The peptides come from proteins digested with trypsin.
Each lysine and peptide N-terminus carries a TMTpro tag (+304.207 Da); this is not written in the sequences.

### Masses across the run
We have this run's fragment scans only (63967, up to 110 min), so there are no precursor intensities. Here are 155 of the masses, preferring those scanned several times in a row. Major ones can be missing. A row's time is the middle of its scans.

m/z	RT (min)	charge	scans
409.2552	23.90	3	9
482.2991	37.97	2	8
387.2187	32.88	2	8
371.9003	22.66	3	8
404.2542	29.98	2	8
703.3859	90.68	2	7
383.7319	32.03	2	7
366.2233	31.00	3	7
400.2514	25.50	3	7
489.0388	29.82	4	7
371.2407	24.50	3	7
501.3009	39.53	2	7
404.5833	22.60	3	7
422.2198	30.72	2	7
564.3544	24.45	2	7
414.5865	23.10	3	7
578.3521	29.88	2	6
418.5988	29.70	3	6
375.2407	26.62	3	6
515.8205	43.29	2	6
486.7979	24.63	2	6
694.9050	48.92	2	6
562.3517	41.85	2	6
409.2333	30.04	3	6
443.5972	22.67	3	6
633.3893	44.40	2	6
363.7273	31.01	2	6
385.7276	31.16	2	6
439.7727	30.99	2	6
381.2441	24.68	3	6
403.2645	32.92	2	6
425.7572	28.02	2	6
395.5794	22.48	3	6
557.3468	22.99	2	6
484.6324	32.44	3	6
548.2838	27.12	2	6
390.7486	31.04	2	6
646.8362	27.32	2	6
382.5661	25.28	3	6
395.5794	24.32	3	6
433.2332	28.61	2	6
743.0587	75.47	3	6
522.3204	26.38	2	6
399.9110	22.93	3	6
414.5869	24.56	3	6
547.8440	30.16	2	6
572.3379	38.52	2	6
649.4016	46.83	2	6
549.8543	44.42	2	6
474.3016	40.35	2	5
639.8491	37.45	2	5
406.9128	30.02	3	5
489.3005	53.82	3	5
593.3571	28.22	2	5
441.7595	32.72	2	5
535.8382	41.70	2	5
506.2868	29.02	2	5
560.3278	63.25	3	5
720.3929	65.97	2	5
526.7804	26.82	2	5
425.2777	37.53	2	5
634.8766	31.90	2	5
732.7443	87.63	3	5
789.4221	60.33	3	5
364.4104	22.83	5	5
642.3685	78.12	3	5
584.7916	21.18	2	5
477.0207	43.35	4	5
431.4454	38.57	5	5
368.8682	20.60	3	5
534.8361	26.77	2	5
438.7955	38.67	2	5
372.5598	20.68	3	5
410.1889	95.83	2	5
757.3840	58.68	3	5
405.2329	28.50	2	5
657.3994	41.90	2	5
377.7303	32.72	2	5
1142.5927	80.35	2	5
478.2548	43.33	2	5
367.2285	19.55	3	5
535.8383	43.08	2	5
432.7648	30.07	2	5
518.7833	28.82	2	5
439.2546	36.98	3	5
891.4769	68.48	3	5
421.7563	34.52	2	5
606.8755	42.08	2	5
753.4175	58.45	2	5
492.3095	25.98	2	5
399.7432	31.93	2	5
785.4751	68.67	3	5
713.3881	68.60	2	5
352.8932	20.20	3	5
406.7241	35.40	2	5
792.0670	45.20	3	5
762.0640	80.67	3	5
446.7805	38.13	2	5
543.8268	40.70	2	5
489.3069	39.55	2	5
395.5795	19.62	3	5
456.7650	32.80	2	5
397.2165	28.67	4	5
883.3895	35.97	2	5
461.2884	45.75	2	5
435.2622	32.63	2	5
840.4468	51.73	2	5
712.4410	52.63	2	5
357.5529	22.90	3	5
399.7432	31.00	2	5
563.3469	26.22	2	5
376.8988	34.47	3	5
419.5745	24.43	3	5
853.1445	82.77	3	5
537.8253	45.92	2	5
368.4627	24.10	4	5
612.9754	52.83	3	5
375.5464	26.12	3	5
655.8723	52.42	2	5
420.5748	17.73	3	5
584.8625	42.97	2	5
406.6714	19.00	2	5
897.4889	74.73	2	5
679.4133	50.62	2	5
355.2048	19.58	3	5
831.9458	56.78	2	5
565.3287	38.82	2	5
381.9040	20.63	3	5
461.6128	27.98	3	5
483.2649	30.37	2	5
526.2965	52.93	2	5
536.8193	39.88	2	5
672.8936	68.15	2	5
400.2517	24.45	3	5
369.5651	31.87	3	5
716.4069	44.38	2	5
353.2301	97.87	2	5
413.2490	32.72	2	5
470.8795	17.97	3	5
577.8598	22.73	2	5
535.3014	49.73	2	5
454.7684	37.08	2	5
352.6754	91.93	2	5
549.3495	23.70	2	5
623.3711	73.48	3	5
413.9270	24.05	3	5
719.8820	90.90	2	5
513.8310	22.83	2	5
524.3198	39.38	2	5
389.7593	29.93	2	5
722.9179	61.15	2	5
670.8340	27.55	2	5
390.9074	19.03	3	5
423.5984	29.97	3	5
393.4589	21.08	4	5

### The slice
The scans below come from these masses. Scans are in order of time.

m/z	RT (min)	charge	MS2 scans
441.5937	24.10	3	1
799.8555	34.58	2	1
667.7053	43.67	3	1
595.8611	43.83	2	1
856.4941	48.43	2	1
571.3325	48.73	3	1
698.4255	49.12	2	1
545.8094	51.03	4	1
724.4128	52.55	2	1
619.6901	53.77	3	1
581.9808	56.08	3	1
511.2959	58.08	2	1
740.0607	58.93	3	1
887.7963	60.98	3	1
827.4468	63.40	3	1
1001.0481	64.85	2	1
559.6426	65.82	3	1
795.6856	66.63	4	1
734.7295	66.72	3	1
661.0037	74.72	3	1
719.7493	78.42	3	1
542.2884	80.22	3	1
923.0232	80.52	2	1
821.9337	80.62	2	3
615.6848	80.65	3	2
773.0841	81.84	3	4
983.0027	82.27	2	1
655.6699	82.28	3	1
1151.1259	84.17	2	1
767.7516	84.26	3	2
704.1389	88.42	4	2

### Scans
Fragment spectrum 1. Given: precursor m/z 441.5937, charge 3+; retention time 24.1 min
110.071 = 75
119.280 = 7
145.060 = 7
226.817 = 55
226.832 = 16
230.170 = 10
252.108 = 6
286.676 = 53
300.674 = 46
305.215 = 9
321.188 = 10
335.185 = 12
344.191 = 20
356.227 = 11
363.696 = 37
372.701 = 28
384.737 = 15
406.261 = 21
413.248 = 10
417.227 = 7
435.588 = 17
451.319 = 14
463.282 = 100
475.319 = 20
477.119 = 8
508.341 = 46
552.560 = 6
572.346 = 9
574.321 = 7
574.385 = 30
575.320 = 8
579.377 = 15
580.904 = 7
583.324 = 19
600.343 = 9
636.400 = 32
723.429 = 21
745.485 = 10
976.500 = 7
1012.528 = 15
Annotated peaks: y1 451.32; y2 508.34; y3 579.38; y4 636.40; y5 723.43; b1 406.26; b2 463.28; b3 600.34; b3 2+ 300.67; b4 2+ 344.19; b5 2+ 372.70; b4-H2O 2+ 335.19; b5-H2O 2+ 363.70; a3 572.35; precursor-H2O 3+ 435.59; int. SG 145.06; immonium H 110.07; whole tag 305.22
Leading candidate: TGHSGAGK (confident)

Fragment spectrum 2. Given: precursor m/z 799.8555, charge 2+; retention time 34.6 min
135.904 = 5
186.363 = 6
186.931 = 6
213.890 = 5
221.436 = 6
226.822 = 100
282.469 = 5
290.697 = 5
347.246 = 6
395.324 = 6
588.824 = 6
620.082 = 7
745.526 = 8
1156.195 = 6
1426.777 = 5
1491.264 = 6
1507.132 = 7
Annotated peaks: -
Leading candidate: not identified

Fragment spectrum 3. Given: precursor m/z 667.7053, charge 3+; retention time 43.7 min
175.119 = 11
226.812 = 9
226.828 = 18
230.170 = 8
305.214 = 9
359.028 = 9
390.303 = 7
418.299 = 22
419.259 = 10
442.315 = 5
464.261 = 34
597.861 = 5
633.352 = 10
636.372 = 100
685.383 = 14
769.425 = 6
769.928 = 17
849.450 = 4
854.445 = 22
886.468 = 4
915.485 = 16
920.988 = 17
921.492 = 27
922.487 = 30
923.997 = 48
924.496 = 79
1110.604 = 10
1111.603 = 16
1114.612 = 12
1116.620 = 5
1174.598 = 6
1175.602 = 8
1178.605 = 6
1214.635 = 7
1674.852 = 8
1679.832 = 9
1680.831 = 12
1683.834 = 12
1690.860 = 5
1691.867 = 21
Annotated peaks: y1 175.12; y4 464.26; b1 419.26; b3 633.35; b8 2+ 769.43; whole tag 305.21
Leading candidate: NVDKQTQDFAAR (fairly confident)

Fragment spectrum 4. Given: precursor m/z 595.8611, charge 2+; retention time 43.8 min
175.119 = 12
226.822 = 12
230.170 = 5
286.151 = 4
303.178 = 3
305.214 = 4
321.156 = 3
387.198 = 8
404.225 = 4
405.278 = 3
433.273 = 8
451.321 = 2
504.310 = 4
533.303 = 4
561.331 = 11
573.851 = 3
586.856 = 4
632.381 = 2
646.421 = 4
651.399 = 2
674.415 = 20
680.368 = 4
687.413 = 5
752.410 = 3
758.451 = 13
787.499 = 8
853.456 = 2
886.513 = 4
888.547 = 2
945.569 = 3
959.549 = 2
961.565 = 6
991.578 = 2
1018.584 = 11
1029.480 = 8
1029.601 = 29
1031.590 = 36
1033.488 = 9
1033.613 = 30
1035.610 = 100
Annotated peaks: y1 175.12; y3 303.18; y4 404.23; y7 687.41; y8 758.45; b1 433.27; b2 504.31; b3 561.33; b4 674.42; b5 787.50; b6 888.55; b7 945.57; y3-NH3 286.15; y4-NH3 387.20; a1 405.28; a4 646.42; precursor-H2O 2+ 586.86; whole tag 305.21
Leading candidate: QAGIITGAR (confident)

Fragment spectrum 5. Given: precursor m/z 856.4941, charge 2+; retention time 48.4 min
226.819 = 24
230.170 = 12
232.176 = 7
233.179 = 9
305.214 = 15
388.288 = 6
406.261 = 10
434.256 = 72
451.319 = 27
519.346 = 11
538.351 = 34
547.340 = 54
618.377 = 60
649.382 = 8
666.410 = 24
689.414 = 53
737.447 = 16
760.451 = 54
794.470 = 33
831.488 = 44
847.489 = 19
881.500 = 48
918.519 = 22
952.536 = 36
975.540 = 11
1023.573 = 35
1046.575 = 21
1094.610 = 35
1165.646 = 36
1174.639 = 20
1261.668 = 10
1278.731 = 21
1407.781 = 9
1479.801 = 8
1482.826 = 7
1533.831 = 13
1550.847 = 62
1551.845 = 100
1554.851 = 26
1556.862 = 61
Annotated peaks: y1 451.32; y2 538.35; y3 666.41; y4 737.45; y5 794.47; y6 881.50; y7 952.54; y8 1023.57; y9 1094.61; y10 1165.65; y11 1278.73; b1 434.26; b2 547.34; b3 618.38; b4 689.41; b5 760.45; b6 831.49; b7 918.52; b8 975.54; b9 1046.58; b10 1174.64; b11 1261.67; y3-NH3 649.38; a1 406.26; a2 519.35; precursor-H2O 2+ 847.49; whole tag 305.21
Leading candidate: EIAAAASGAQSK (confident)

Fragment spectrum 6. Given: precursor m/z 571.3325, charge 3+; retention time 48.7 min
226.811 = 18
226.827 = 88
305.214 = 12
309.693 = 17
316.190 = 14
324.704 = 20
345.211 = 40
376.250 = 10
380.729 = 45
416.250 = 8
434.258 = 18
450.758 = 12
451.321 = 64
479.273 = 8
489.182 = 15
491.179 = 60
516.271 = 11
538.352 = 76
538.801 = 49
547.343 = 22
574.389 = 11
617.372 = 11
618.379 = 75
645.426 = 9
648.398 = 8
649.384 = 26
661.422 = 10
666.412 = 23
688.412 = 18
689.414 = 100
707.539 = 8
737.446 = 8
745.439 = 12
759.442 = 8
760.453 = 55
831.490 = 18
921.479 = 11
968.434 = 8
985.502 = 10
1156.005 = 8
The same neutral mass as scan 5, at another charge and at about the same time. Shared peaks include scan 5's b3, b4, b5, b6, y1, y2, y3 and y4.
Annotated peaks: y1 451.32; y2 538.35; y3 666.41; y4 737.45; b1 434.26; b2 547.34; b3 618.38; b4 689.41; b5 760.45; b6 831.49; y3-H2O 648.40; y3-NH3 649.38; y3-H2O 2+ 324.70; y9-H2O 2+ 538.80; a4 661.42; whole tag 305.21
Leading candidate: EIAAAASGAQSK (confident)

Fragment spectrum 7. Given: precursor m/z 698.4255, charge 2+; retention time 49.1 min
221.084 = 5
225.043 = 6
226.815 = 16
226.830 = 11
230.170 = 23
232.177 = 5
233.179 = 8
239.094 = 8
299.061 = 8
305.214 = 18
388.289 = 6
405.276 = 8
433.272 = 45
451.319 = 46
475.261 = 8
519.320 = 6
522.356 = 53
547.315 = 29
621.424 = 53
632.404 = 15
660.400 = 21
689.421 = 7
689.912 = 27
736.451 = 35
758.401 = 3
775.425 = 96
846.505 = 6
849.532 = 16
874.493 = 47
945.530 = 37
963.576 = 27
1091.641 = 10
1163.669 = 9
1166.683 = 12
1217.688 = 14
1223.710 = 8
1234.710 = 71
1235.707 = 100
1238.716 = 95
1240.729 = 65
Annotated peaks: y1 451.32; y2 522.36; y3 621.42; y4 736.45; y5 849.53; y6 963.58; b1 433.27; b2 547.32; b3 660.40; b4 775.43; b5 874.49; b6 945.53; b4-NH3 758.40; a1 405.28; a2 519.32; a3 632.40; precursor-H2O 2+ 689.42; precursor-NH3 2+ 689.91; whole tag 305.21
Leading candidate: QNLDVAK (confident)

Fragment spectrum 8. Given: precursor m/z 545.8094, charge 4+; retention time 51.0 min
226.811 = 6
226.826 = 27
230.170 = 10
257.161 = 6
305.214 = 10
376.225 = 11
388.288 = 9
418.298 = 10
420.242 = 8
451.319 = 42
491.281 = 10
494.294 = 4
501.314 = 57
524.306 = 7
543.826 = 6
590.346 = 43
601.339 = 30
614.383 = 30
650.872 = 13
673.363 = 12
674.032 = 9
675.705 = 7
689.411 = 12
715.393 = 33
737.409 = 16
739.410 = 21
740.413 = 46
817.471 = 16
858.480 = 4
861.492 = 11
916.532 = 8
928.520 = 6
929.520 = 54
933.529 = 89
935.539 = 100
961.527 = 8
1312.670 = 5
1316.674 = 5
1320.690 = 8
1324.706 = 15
Annotated peaks: y1 451.32; y2 614.38; y3 2+ 376.23; b1 420.24; b2 491.28; b4 2+ 543.83; b5 2+ 601.34; b6 2+ 650.87; b7 2+ 715.39; whole tag 305.21
Leading candidate: DAYKDVEHYK (confident)

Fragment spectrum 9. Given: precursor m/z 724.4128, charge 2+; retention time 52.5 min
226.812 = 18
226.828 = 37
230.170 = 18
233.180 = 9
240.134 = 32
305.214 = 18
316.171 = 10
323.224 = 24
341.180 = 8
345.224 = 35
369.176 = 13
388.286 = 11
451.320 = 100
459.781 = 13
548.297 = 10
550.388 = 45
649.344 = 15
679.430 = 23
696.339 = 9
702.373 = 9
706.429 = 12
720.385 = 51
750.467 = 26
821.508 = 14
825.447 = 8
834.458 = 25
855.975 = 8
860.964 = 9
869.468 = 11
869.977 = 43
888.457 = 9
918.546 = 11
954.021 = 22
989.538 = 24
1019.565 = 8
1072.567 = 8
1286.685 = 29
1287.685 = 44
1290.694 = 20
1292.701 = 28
Annotated peaks: y3 345.22; y9 888.46; y11 1072.57; whole tag 305.21
Leading candidate: AAINVGGTDGIR (fairly confident)

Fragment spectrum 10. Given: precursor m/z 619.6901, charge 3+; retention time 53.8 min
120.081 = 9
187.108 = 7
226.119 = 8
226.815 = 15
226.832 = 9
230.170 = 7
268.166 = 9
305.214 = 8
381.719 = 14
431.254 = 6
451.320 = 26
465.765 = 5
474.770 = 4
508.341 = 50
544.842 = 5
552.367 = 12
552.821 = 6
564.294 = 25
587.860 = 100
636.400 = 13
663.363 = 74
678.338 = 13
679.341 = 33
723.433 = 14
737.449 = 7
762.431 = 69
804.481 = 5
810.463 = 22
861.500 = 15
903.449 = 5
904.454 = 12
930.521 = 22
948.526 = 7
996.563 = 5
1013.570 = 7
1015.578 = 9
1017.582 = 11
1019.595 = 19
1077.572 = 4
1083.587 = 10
Annotated peaks: y1 451.32; y2 508.34; y3 636.40; y4 723.43; y5 810.46; y7 996.56; b3 564.29; b4 663.36; b5 762.43; b6 861.50; b7 948.53; b2-H2O 431.25; b7-H2O 930.52; int. VS 187.11; whole tag 305.21
Leading candidate: SGDVVVSVSSQGK (confident)

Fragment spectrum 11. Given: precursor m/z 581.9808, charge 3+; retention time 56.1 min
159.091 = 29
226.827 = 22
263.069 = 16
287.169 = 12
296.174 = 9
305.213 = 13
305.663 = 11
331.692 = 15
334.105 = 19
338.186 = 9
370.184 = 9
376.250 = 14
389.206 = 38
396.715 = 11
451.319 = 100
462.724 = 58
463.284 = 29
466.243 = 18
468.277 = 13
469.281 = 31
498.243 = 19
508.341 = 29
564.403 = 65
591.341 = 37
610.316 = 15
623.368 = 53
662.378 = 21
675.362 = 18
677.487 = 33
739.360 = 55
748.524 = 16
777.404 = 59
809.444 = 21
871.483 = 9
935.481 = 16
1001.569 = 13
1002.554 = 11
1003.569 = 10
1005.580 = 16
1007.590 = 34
Annotated peaks: y1 451.32; y2 508.34; y3 623.37; y4 809.44; b2 463.28; b3 610.32; b4 739.36; b6 935.48; y4-NH3 2+ 396.72; b4-CH4SO 675.36; b6-CH4SO 871.48; immonium W 159.09; whole tag 305.21
Leading candidate: SAM[Oxidation]EPVWN[Deamidated]GK (confident)

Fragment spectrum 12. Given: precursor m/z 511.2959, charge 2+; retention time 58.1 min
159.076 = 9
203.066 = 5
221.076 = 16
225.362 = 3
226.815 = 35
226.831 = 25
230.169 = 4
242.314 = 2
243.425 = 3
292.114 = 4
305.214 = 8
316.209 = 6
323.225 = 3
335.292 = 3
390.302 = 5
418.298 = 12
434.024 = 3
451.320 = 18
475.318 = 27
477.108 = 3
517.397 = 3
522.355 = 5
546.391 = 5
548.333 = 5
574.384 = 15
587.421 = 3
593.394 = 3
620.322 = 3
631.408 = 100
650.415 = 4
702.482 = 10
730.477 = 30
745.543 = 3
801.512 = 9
Annotated peaks: y2 221.08; y3 292.11; b1 418.30; b2 475.32; b3 574.38; b4 631.41; b5 730.48; b6 801.51; y2-H2O 203.07; a1 390.30; a3 546.39; a5 702.48; int. AS 159.08; whole tag 305.21
Leading candidate: LGVGVASD (confident)

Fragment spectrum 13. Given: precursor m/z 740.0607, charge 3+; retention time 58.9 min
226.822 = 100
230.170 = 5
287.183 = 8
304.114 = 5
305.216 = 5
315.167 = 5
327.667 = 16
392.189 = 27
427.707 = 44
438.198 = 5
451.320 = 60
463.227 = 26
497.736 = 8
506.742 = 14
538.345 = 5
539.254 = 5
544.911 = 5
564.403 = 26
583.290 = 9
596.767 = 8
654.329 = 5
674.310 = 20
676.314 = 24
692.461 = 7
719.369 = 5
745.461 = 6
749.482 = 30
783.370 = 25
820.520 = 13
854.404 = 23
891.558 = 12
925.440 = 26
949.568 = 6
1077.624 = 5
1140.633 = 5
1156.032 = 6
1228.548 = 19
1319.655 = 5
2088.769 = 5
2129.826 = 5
Annotated peaks: y1 451.32; y2 564.40; y3 692.46; y4 749.48; y5 820.52; y6 891.56; b2 583.29; b3 654.33; b4 783.37; b5 854.40; b6 925.44; b9 1228.55; b4-CH4SO 719.37; int. STD 304.11; whole tag 305.22
Leading candidate: M[Oxidation]MAEAASTDVAAGQIK (leaning); or MM[Oxidation]AEAASTDVAAGQIK (doubtful)

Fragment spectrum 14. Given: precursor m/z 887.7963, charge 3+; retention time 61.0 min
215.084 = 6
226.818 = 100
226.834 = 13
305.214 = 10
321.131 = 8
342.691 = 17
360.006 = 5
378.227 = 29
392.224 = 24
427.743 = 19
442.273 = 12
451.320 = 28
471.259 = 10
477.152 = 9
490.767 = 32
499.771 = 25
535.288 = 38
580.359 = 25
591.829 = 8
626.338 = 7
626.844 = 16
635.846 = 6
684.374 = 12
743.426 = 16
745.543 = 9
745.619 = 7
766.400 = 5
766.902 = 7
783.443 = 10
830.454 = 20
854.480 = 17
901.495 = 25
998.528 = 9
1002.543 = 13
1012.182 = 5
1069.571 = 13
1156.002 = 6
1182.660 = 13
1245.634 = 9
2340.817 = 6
Annotated peaks: y1 451.32; y2 580.36; y3 743.43; y4 830.45; y5 901.50; y6 1002.54; y8 1245.63; b1 442.27; b4 684.37; b4 2+ 342.69; b5 783.44; b5 2+ 392.22; b6 854.48; b6 2+ 427.74; b7 2+ 471.26; b8 998.53; b8 2+ 499.77; b9 1069.57; b9 2+ 535.29; b10 1182.66; b10 2+ 591.83; b13 2+ 766.40; b8-H2O 2+ 490.77; b11-H2O 2+ 626.34; whole tag 305.21; b13 2+ isotope 766.90
Leading candidate: HGANVASGALSFDQTASYEK (confident)

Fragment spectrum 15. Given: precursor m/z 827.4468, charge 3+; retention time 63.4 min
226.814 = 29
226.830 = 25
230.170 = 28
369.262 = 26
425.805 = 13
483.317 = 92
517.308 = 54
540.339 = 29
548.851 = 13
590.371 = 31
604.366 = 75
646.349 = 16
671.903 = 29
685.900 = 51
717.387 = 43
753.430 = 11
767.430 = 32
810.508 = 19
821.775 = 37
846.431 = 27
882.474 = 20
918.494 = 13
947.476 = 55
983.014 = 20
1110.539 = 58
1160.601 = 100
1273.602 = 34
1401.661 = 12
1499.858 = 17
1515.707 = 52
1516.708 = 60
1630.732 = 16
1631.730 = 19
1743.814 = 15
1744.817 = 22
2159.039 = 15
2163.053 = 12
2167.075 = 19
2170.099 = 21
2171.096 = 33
Annotated peaks: y5 517.31; y6 646.35; y7 717.39; y8 846.43; y9 947.48; y10 1110.54; y11 1273.60; y12 1401.66; y13 1515.71; y14 1630.73; y15 1743.81; b1 2+ 369.26; b2 2+ 425.81; b3 2+ 483.32; b4 2+ 540.34; b5 2+ 604.37; b6 2+ 685.90; b7 2+ 767.43; b9 2+ 882.47; precursor-NH3 3+ 821.78; y13 isotope 1516.71; y14 isotope 1631.73; y15 isotope 1744.82
Leading candidate: KLDNQYYTEAEASLAR (confident)

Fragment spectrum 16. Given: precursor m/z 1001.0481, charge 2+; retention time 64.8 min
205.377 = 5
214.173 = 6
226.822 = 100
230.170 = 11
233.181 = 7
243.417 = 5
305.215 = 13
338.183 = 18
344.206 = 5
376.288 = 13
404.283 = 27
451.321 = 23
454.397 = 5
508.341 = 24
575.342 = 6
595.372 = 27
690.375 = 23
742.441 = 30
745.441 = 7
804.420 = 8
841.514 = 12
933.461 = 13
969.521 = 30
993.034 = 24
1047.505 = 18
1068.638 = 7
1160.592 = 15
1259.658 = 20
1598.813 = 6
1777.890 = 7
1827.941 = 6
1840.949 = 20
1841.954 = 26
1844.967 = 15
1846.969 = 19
Annotated peaks: y1 451.32; y2 508.34; y3 595.37; y4 742.44; y5 841.51; y7 1068.64; b1 404.28; b3 575.34; b4 690.38; b5 804.42; b6 933.46; b7 1047.51; b8 1160.59; b9 1259.66; a1 376.29; whole tag 305.22
Leading candidate: VGNDNENLVFSGK (confident)

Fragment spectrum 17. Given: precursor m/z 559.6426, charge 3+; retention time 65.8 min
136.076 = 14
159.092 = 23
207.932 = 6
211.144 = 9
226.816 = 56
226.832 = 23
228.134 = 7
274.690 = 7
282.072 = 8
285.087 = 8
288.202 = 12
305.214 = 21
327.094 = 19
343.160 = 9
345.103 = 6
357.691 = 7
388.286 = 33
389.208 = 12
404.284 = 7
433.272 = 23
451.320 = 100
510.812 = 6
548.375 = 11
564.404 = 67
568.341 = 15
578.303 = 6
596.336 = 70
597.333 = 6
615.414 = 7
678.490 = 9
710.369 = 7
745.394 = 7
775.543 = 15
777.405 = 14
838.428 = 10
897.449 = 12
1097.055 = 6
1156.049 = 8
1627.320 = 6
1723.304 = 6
Annotated peaks: y1 451.32; y2 564.40; b2 433.27; b3 596.34; b5 897.45; a3 568.34; immonium Y 136.08; immonium W 159.09; whole tag 305.21
Leading candidate: GAYWDSEIK (confident)

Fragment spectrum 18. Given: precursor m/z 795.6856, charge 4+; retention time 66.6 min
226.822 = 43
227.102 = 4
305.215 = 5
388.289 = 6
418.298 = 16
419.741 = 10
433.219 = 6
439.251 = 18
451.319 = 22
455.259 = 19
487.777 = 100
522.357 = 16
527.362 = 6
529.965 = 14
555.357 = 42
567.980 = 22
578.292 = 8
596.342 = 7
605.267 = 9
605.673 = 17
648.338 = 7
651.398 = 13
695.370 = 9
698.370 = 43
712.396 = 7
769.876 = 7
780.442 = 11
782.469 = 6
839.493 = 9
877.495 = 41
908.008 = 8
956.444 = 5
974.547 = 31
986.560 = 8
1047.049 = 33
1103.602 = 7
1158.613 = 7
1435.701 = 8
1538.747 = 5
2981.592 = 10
Annotated peaks: y1 451.32; y2 522.36; y3 651.40; y4 780.44; y5 877.50; y5 2+ 439.25; y6 974.55; y6 2+ 487.78; b1 418.30; b2 555.36; b5 2+ 419.74; b6 2+ 455.26; b8 2+ 578.29; b9 3+ 529.97; b10 3+ 567.98; b11 2+ 908.01; b11 3+ 605.67; b13 2+ 1047.05; b13 3+ 698.37; b14 2+ 1103.60; a2 527.36; int. PE 227.10; whole tag 305.22
Leading candidate: IHPGEAMDKNLYDLPPEEAK (confident)

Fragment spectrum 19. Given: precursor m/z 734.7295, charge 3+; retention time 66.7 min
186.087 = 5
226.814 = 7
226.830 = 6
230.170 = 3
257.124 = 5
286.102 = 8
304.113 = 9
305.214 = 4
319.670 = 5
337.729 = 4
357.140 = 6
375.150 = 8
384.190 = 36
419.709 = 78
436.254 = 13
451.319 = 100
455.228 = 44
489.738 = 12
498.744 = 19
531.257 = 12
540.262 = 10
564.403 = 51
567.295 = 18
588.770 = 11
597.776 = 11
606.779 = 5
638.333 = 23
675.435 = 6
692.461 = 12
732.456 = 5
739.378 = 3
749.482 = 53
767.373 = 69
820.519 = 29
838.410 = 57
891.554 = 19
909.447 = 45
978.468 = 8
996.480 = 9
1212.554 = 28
Annotated peaks: y1 451.32; y2 564.40; y3 692.46; y4 749.48; y5 820.52; y6 891.55; b1 436.25; b2 567.30; b3 638.33; b4 767.37; b5 838.41; b6 909.45; b7 996.48; b9 1212.55; y3-NH3 675.44; y4-NH3 732.46; b7-H2O 978.47; a4 739.38; int. GQ 186.09; int. AGQ 257.12; int. STD-H2O 286.10; int. STD 304.11; int. ASTD 375.15; whole tag 305.21
Leading candidate: MMAEAASTDVAAGQIK (confident)

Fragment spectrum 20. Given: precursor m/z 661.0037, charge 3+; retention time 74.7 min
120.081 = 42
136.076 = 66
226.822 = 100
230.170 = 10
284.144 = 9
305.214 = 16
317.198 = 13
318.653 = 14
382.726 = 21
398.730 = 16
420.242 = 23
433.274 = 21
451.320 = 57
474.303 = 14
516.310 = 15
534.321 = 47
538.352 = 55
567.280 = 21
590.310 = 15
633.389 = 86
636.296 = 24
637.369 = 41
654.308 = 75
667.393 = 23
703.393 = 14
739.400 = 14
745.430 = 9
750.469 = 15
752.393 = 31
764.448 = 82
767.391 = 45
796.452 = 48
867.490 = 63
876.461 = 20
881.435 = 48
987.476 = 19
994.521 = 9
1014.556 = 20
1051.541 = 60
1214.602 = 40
Annotated peaks: y4 474.30; y5 637.37; y6 752.39; y7 881.44; y8 994.52; y9 1051.54; y10 1214.60; b1 420.24; b2 567.28; b3 654.31; b4 767.39; b6 987.48; b3-CH4SO 590.31; b3-H2O 636.30; b4-CH4SO 703.39; a4 739.40; immonium Y 136.08; whole tag 305.21
Leading candidate: DM[Oxidation]SLYGLEDYTVVR (confident)
Further peaks fit a co-eluting peptide: QTVYAFLGDGEM[Oxidation]DEPESK, 4+, precursor 660.83. Ions: y1 451.32; b2 534.32; y2 538.35; b3 633.39; y3 667.39; y4 764.45; b4 796.45; b5 867.49; b6 1014.56

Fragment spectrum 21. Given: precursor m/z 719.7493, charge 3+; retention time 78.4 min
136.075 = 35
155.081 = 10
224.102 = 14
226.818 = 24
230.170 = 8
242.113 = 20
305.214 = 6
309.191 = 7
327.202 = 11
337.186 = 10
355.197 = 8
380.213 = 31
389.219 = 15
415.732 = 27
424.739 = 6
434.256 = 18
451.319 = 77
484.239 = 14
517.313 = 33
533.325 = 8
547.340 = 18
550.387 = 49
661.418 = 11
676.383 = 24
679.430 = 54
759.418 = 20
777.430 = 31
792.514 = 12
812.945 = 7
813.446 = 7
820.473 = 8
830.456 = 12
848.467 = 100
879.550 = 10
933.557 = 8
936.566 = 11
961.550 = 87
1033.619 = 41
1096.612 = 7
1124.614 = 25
Annotated peaks: y1 451.32; y2 550.39; y3 679.43; y4 792.51; y5 879.55; y6 936.57; y7 1033.62; y7 2+ 517.31; b1 434.26; b2 547.34; b3 676.38; b4 777.43; b5 848.47; b6 961.55; b7 1124.61; y3-H2O 661.42; b4-H2O 759.42; b5-H2O 830.46; a5 820.47; a6 933.56; a7 1096.61; int. PG 155.08; int. PGS-H2O 224.10; int. PGS 242.11; int. PGSI 355.20; int. PGSIE 484.24; immonium Y 136.08; whole tag 305.21
Leading candidate: EIETALYPGSIEVK (confident)

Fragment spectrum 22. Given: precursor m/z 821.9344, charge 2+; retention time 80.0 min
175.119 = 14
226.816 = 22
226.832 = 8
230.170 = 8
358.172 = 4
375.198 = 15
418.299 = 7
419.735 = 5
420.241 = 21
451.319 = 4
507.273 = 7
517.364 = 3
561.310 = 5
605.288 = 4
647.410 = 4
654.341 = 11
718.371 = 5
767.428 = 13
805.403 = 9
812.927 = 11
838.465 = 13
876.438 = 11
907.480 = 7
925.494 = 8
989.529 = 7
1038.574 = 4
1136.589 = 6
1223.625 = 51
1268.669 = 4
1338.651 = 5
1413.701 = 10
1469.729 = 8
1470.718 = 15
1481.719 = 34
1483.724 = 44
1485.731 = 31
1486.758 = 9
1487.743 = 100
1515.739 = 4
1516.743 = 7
Annotated peaks: y1 175.12; y3 375.20; y5 605.29; y6 718.37; y7 805.40; y8 876.44; y9 989.53; y10 1136.59; y11 1223.63; b1 420.24; b2 507.27; b3 654.34; b4 767.43; b5 838.47; b6 925.49; b7 1038.57; b9 1268.67; y3-NH3 358.17; b6-H2O 907.48; precursor-H2O 2+ 812.93
Leading candidate: DSFLASLTEAER (confident)

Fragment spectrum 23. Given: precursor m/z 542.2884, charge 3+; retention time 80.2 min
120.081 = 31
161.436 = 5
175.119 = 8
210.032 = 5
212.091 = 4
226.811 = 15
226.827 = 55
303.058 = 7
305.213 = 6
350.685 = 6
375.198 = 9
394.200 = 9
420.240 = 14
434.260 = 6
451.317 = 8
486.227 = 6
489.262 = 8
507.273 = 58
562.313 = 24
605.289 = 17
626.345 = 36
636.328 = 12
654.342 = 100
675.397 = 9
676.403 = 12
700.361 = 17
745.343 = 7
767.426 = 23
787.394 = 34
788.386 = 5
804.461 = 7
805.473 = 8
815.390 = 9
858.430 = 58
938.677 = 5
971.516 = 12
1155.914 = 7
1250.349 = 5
Annotated peaks: y1 175.12; y3 375.20; y5 605.29; y7 787.39; y7 2+ 394.20; y8 858.43; y9 971.52; b1 420.24; b2 507.27; b3 654.34; b4 767.43; y4-H2O 486.23; y6-H2O 700.36; y6-H2O 2+ 350.69; b2-H2O 489.26; b3-H2O 636.33; a3 626.35; immonium F 120.08; whole tag 305.21
Leading candidate: DSFLAS[Dehydrated]LTEAER (doubtful); or DSFLASLTE[Dehydrated]AER (doubtful); or DSFLASLT[Dehydrated]EAER (doubtful)

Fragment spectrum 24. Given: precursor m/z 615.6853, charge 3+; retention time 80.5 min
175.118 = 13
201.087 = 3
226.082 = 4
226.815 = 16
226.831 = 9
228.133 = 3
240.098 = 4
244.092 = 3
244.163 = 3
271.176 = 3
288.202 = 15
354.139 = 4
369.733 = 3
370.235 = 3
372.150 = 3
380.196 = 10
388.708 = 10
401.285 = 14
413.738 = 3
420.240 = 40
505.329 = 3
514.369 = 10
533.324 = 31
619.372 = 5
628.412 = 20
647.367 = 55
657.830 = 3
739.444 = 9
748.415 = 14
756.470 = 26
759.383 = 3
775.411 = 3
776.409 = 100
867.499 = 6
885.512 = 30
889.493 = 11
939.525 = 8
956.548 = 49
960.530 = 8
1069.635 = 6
Annotated peaks: y1 175.12; y2 288.20; y3 401.29; y4 514.37; y5 628.41; y6 756.47; y7 885.51; y8 956.55; y9 1069.64; b1 420.24; b2 533.32; b3 647.37; b4 776.41; b5 889.49; b6 960.53; y2-NH3 271.18; y6-NH3 739.44; y7-H2O 867.50; y8-NH3 939.53; b4-NH3 759.38; a2 505.33; a3 619.37; a4 748.42; int. AE 201.09; int. NE-H2O 226.08; int. LN 228.13; int. NE 244.09; int. EQN-H2O 354.14; int. EQN 372.15
Leading candidate: DLNELAEQNLILR (confident)

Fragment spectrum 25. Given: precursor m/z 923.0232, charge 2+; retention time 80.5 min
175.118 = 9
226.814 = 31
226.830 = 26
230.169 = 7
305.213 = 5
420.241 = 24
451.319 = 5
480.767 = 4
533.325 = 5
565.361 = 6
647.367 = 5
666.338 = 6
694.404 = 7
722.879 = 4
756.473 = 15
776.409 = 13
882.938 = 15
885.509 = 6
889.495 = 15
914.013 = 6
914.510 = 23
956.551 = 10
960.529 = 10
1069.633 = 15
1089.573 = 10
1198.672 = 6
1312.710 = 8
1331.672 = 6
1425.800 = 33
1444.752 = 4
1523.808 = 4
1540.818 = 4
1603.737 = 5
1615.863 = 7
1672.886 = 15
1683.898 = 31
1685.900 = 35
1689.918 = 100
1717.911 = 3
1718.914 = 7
The same neutral mass as scan 24, in a different charge state and at about the same time. Recurring here: that scan's b4, b5, b6, y1, y6, y7, y8 and y9.
Annotated peaks: y1 175.12; y6 756.47; y7 885.51; y8 956.55; y9 1069.63; y10 1198.67; y11 1312.71; y12 1425.80; b1 420.24; b2 533.33; b3 647.37; b4 776.41; b5 889.50; b6 960.53; b7 1089.57; b9 1331.67; b10 1444.75; b11-NH3 1540.82; precursor-H2O 2+ 914.01; precursor-NH3 2+ 914.51; whole tag 305.21
Leading candidate: DLNELAEQNLILR (confident)

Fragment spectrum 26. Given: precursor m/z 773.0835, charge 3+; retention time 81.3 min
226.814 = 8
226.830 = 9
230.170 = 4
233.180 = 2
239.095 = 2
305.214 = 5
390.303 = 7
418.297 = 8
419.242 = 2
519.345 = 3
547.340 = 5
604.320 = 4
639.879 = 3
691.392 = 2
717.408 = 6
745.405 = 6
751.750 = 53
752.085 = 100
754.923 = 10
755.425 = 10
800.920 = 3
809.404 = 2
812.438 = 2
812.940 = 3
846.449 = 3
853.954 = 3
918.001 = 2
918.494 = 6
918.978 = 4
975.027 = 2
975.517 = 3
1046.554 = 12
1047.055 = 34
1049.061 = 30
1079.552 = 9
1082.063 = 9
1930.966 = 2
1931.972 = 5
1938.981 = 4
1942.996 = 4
Annotated peaks: y3 419.24; y5 604.32; y6 717.41; y7 846.45; y8 2+ 639.88; y10 2+ 754.92; y11 2+ 812.44; b1 418.30; b2 547.34; b4 809.40; b8 2+ 800.92; b4-CH4SO 745.41; a1 390.30; a2 519.35; precursor-CH4SO 3+ 751.75; whole tag 305.21; precursor-CH4SO 3+ isotope 752.09; y10 2+ isotope 755.43; y11 2+ isotope 812.94
Leading candidate: IEM[Oxidation]DTEKELANLMR (fairly confident)

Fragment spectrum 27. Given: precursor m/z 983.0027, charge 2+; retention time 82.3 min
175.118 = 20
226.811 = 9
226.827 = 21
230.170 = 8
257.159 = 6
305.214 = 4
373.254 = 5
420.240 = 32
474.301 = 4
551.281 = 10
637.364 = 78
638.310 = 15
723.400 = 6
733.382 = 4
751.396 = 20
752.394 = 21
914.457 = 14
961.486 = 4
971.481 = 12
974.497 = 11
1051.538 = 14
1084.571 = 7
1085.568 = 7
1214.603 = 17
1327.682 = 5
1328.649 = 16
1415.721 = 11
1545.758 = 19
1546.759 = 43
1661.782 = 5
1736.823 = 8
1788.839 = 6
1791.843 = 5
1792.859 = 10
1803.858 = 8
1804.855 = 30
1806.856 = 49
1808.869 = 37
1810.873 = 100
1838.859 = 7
Relative to scan 20, the neutral mass is about 16.00 Da lighter. Recurring here: that scan's b1, y4, y5, y6, y9 and y10. Moved by the same mass: that scan's b2 to 551.28, b3 to 638.31, b4 to 751.40, b6 to 971.48.
Annotated peaks: y1 175.12; y3 373.25; y4 474.30; y5 637.36; y6 752.39; y9 1051.54; y10 1214.60; y11 1327.68; y13 1545.76; b1 420.24; b2 551.28; b3 638.31; b4 751.40; b5 914.46; b6 971.48; b7 1084.57; y2-NH3 257.16; b4-H2O 733.38; a4 723.40; whole tag 305.21; b7 isotope 1085.57
Leading candidate: DMSLYGLEDYTVVR (confident)

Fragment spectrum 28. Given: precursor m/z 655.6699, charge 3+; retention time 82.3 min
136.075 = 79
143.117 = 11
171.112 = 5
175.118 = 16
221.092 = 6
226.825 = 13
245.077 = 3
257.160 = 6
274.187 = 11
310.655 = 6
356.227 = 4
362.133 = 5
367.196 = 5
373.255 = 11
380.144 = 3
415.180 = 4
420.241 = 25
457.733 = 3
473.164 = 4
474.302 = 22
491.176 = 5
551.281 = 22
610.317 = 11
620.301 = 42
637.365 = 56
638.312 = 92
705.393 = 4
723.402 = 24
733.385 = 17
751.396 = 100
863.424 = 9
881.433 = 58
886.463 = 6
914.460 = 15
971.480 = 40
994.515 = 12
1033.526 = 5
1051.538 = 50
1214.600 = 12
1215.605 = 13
Same neutral mass as scan 27, in a different charge state and at about the same time. Recurring here: scan 27's b5, b6, y1, y3, y4, y5, y9 and y10.
Annotated peaks: y1 175.12; y2 274.19; y3 373.26; y4 474.30; y5 637.37; y7 881.43; y8 994.52; y9 1051.54; y10 1214.60; b1 420.24; b2 551.28; b3 638.31; b4 751.40; b5 914.46; b6 971.48; y2-NH3 257.16; y3-NH3 356.23; y7-H2O 863.42; y9-H2O 1033.53; b3-H2O 620.30; b4-H2O 733.39; a3 610.32; a4 723.40; a5 886.46; int. GL-CO 143.12; int. GL 171.11; int. YG 221.09; int. ED 245.08; int. DYT-H2O 362.13; int. DYT 380.14; int. GLED 415.18; immonium Y 136.08; y10 isotope 1215.61
Leading candidate: DMSLYGLEDYTVVR (confident)

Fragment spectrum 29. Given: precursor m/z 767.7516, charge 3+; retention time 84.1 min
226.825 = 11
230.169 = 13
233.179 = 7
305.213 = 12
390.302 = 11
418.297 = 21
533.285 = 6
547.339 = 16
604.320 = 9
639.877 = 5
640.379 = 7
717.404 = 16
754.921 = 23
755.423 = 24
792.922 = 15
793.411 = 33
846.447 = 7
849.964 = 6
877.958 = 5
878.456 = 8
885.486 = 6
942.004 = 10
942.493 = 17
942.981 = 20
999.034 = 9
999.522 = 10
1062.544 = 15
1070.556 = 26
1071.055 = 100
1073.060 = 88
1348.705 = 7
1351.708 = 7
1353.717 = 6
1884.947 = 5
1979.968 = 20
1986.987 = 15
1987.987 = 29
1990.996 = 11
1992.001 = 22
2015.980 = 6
Compared with scan 26, this peptide measures about 16.00 Da lighter. The peaks in common include that scan's b1, b2, y5, y6, y7, y8 2+ and y10 2+. Moved by the same mass, divided by the ion's charge: that scan's b4 to 793.41, b8 2+ to 792.92.
Annotated peaks: y4 533.29; y5 604.32; y6 717.40; y7 846.45; y8 2+ 639.88; y10 2+ 754.92; y12 2+ 877.96; b1 418.30; b2 547.34; b4 793.41; b8 2+ 792.92; b11 2+ 942.00; a1 390.30; whole tag 305.21; y8 2+ isotope 640.38; y10 2+ isotope 755.42; y12 2+ isotope 878.46
Leading candidate: IEMDTEKELANLMR (confident)

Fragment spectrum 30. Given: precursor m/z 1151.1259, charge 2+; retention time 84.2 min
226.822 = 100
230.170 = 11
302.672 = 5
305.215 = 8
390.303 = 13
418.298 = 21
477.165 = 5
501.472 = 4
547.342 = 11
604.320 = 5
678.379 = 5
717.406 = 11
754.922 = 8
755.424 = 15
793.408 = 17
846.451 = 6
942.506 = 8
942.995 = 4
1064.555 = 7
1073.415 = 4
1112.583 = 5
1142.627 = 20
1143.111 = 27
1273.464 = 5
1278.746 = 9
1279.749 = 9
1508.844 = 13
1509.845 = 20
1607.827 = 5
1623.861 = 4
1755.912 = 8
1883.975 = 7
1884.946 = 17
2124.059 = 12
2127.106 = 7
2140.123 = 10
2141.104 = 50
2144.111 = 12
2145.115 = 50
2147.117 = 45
Same neutral mass as scan 29, at another charge and at about the same time. Shared peaks include scan 29's b1, b2, b4, y5, y6, y7 and y10 2+.
Annotated peaks: y5 604.32; y6 717.41; y7 846.45; y8 1278.75; y10 1508.84; y10 2+ 754.92; y11 1623.86; y13 1883.98; b1 418.30; b2 547.34; b3 678.38; b4 793.41; b13 2127.11; a1 390.30; precursor-NH3 2+ 1142.63; int. EMDT 477.17; whole tag 305.22; y8 isotope 1279.75; y10 isotope 1509.85
Leading candidate: IEMDTEKELANLMR (confident)

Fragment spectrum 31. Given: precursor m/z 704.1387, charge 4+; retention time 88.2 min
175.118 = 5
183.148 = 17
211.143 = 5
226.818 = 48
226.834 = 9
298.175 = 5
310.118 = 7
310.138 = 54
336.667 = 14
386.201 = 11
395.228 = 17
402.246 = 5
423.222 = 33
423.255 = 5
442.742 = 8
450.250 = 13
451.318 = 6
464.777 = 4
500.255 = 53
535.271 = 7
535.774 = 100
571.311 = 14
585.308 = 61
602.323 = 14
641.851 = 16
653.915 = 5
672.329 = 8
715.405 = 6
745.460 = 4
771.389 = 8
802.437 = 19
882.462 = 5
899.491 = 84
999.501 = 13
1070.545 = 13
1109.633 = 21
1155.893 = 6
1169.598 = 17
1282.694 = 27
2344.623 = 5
Annotated peaks: y1 175.12; y3 402.25; y5 602.32; y6 715.41; y7 802.44; y8 899.49; y8 2+ 450.25; y10 1109.63; b2 535.27; b3 672.33; b3 2+ 336.67; b4 771.39; b4 2+ 386.20; b5 2+ 442.74; b6 999.50; b6 2+ 500.26; b7 1070.55; b7 2+ 535.77; b8 1169.60; b8 2+ 585.31; b9 1282.69; b9 2+ 641.85; y8-NH3 882.46; int. LP-CO 183.15; int. LP 211.14; int. IPS 298.18; int. PPD 310.14; int. PIPS 395.23; int. LPPD 423.22
Leading candidate: DDHVLDAVLPPDIPIPSIAEVQR (confident)

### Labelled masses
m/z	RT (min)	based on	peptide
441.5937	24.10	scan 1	TGHSGAGK
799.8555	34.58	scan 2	unassigned
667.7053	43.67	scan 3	NVDKQTQDFAAR
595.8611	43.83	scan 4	QAGIITGAR
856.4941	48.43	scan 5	EIAAAASGAQSK
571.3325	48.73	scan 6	EIAAAASGAQSK
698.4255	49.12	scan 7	QNLDVAK
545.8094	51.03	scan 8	DAYKDVEHYK
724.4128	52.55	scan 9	AAINVGGTDGIR
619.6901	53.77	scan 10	SGDVVVSVSSQGK
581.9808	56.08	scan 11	SAM[Oxidation]EPVWN[Deamidated]GK
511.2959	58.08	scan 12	LGVGVASD
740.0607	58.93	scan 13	M[Oxidation]MAEAASTDVAAGQIK (site uncertain)
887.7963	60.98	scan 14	HGANVASGALSFDQTASYEK
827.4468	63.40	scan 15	KLDNQYYTEAEASLAR
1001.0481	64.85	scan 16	VGNDNENLVFSGK
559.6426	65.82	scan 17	GAYWDSEIK
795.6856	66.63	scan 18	IHPGEAMDKNLYDLPPEEAK
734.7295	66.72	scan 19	MMAEAASTDVAAGQIK
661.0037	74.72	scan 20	DM[Oxidation]SLYGLEDYTVVR
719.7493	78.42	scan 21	EIETALYPGSIEVK
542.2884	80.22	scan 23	DSFLAS[Dehydrated]LTEAER (only a guess)
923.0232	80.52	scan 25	DLNELAEQNLILR
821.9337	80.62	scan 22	DSFLASLTEAER
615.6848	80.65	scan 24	DLNELAEQNLILR
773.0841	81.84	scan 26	IEM[Oxidation]DTEKELANLMR
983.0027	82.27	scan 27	DMSLYGLEDYTVVR
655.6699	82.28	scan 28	DMSLYGLEDYTVVR
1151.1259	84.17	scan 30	IEMDTEKELANLMR
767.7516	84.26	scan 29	IEMDTEKELANLMR
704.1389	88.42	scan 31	DDHVLDAVLPPDIPIPSIAEVQR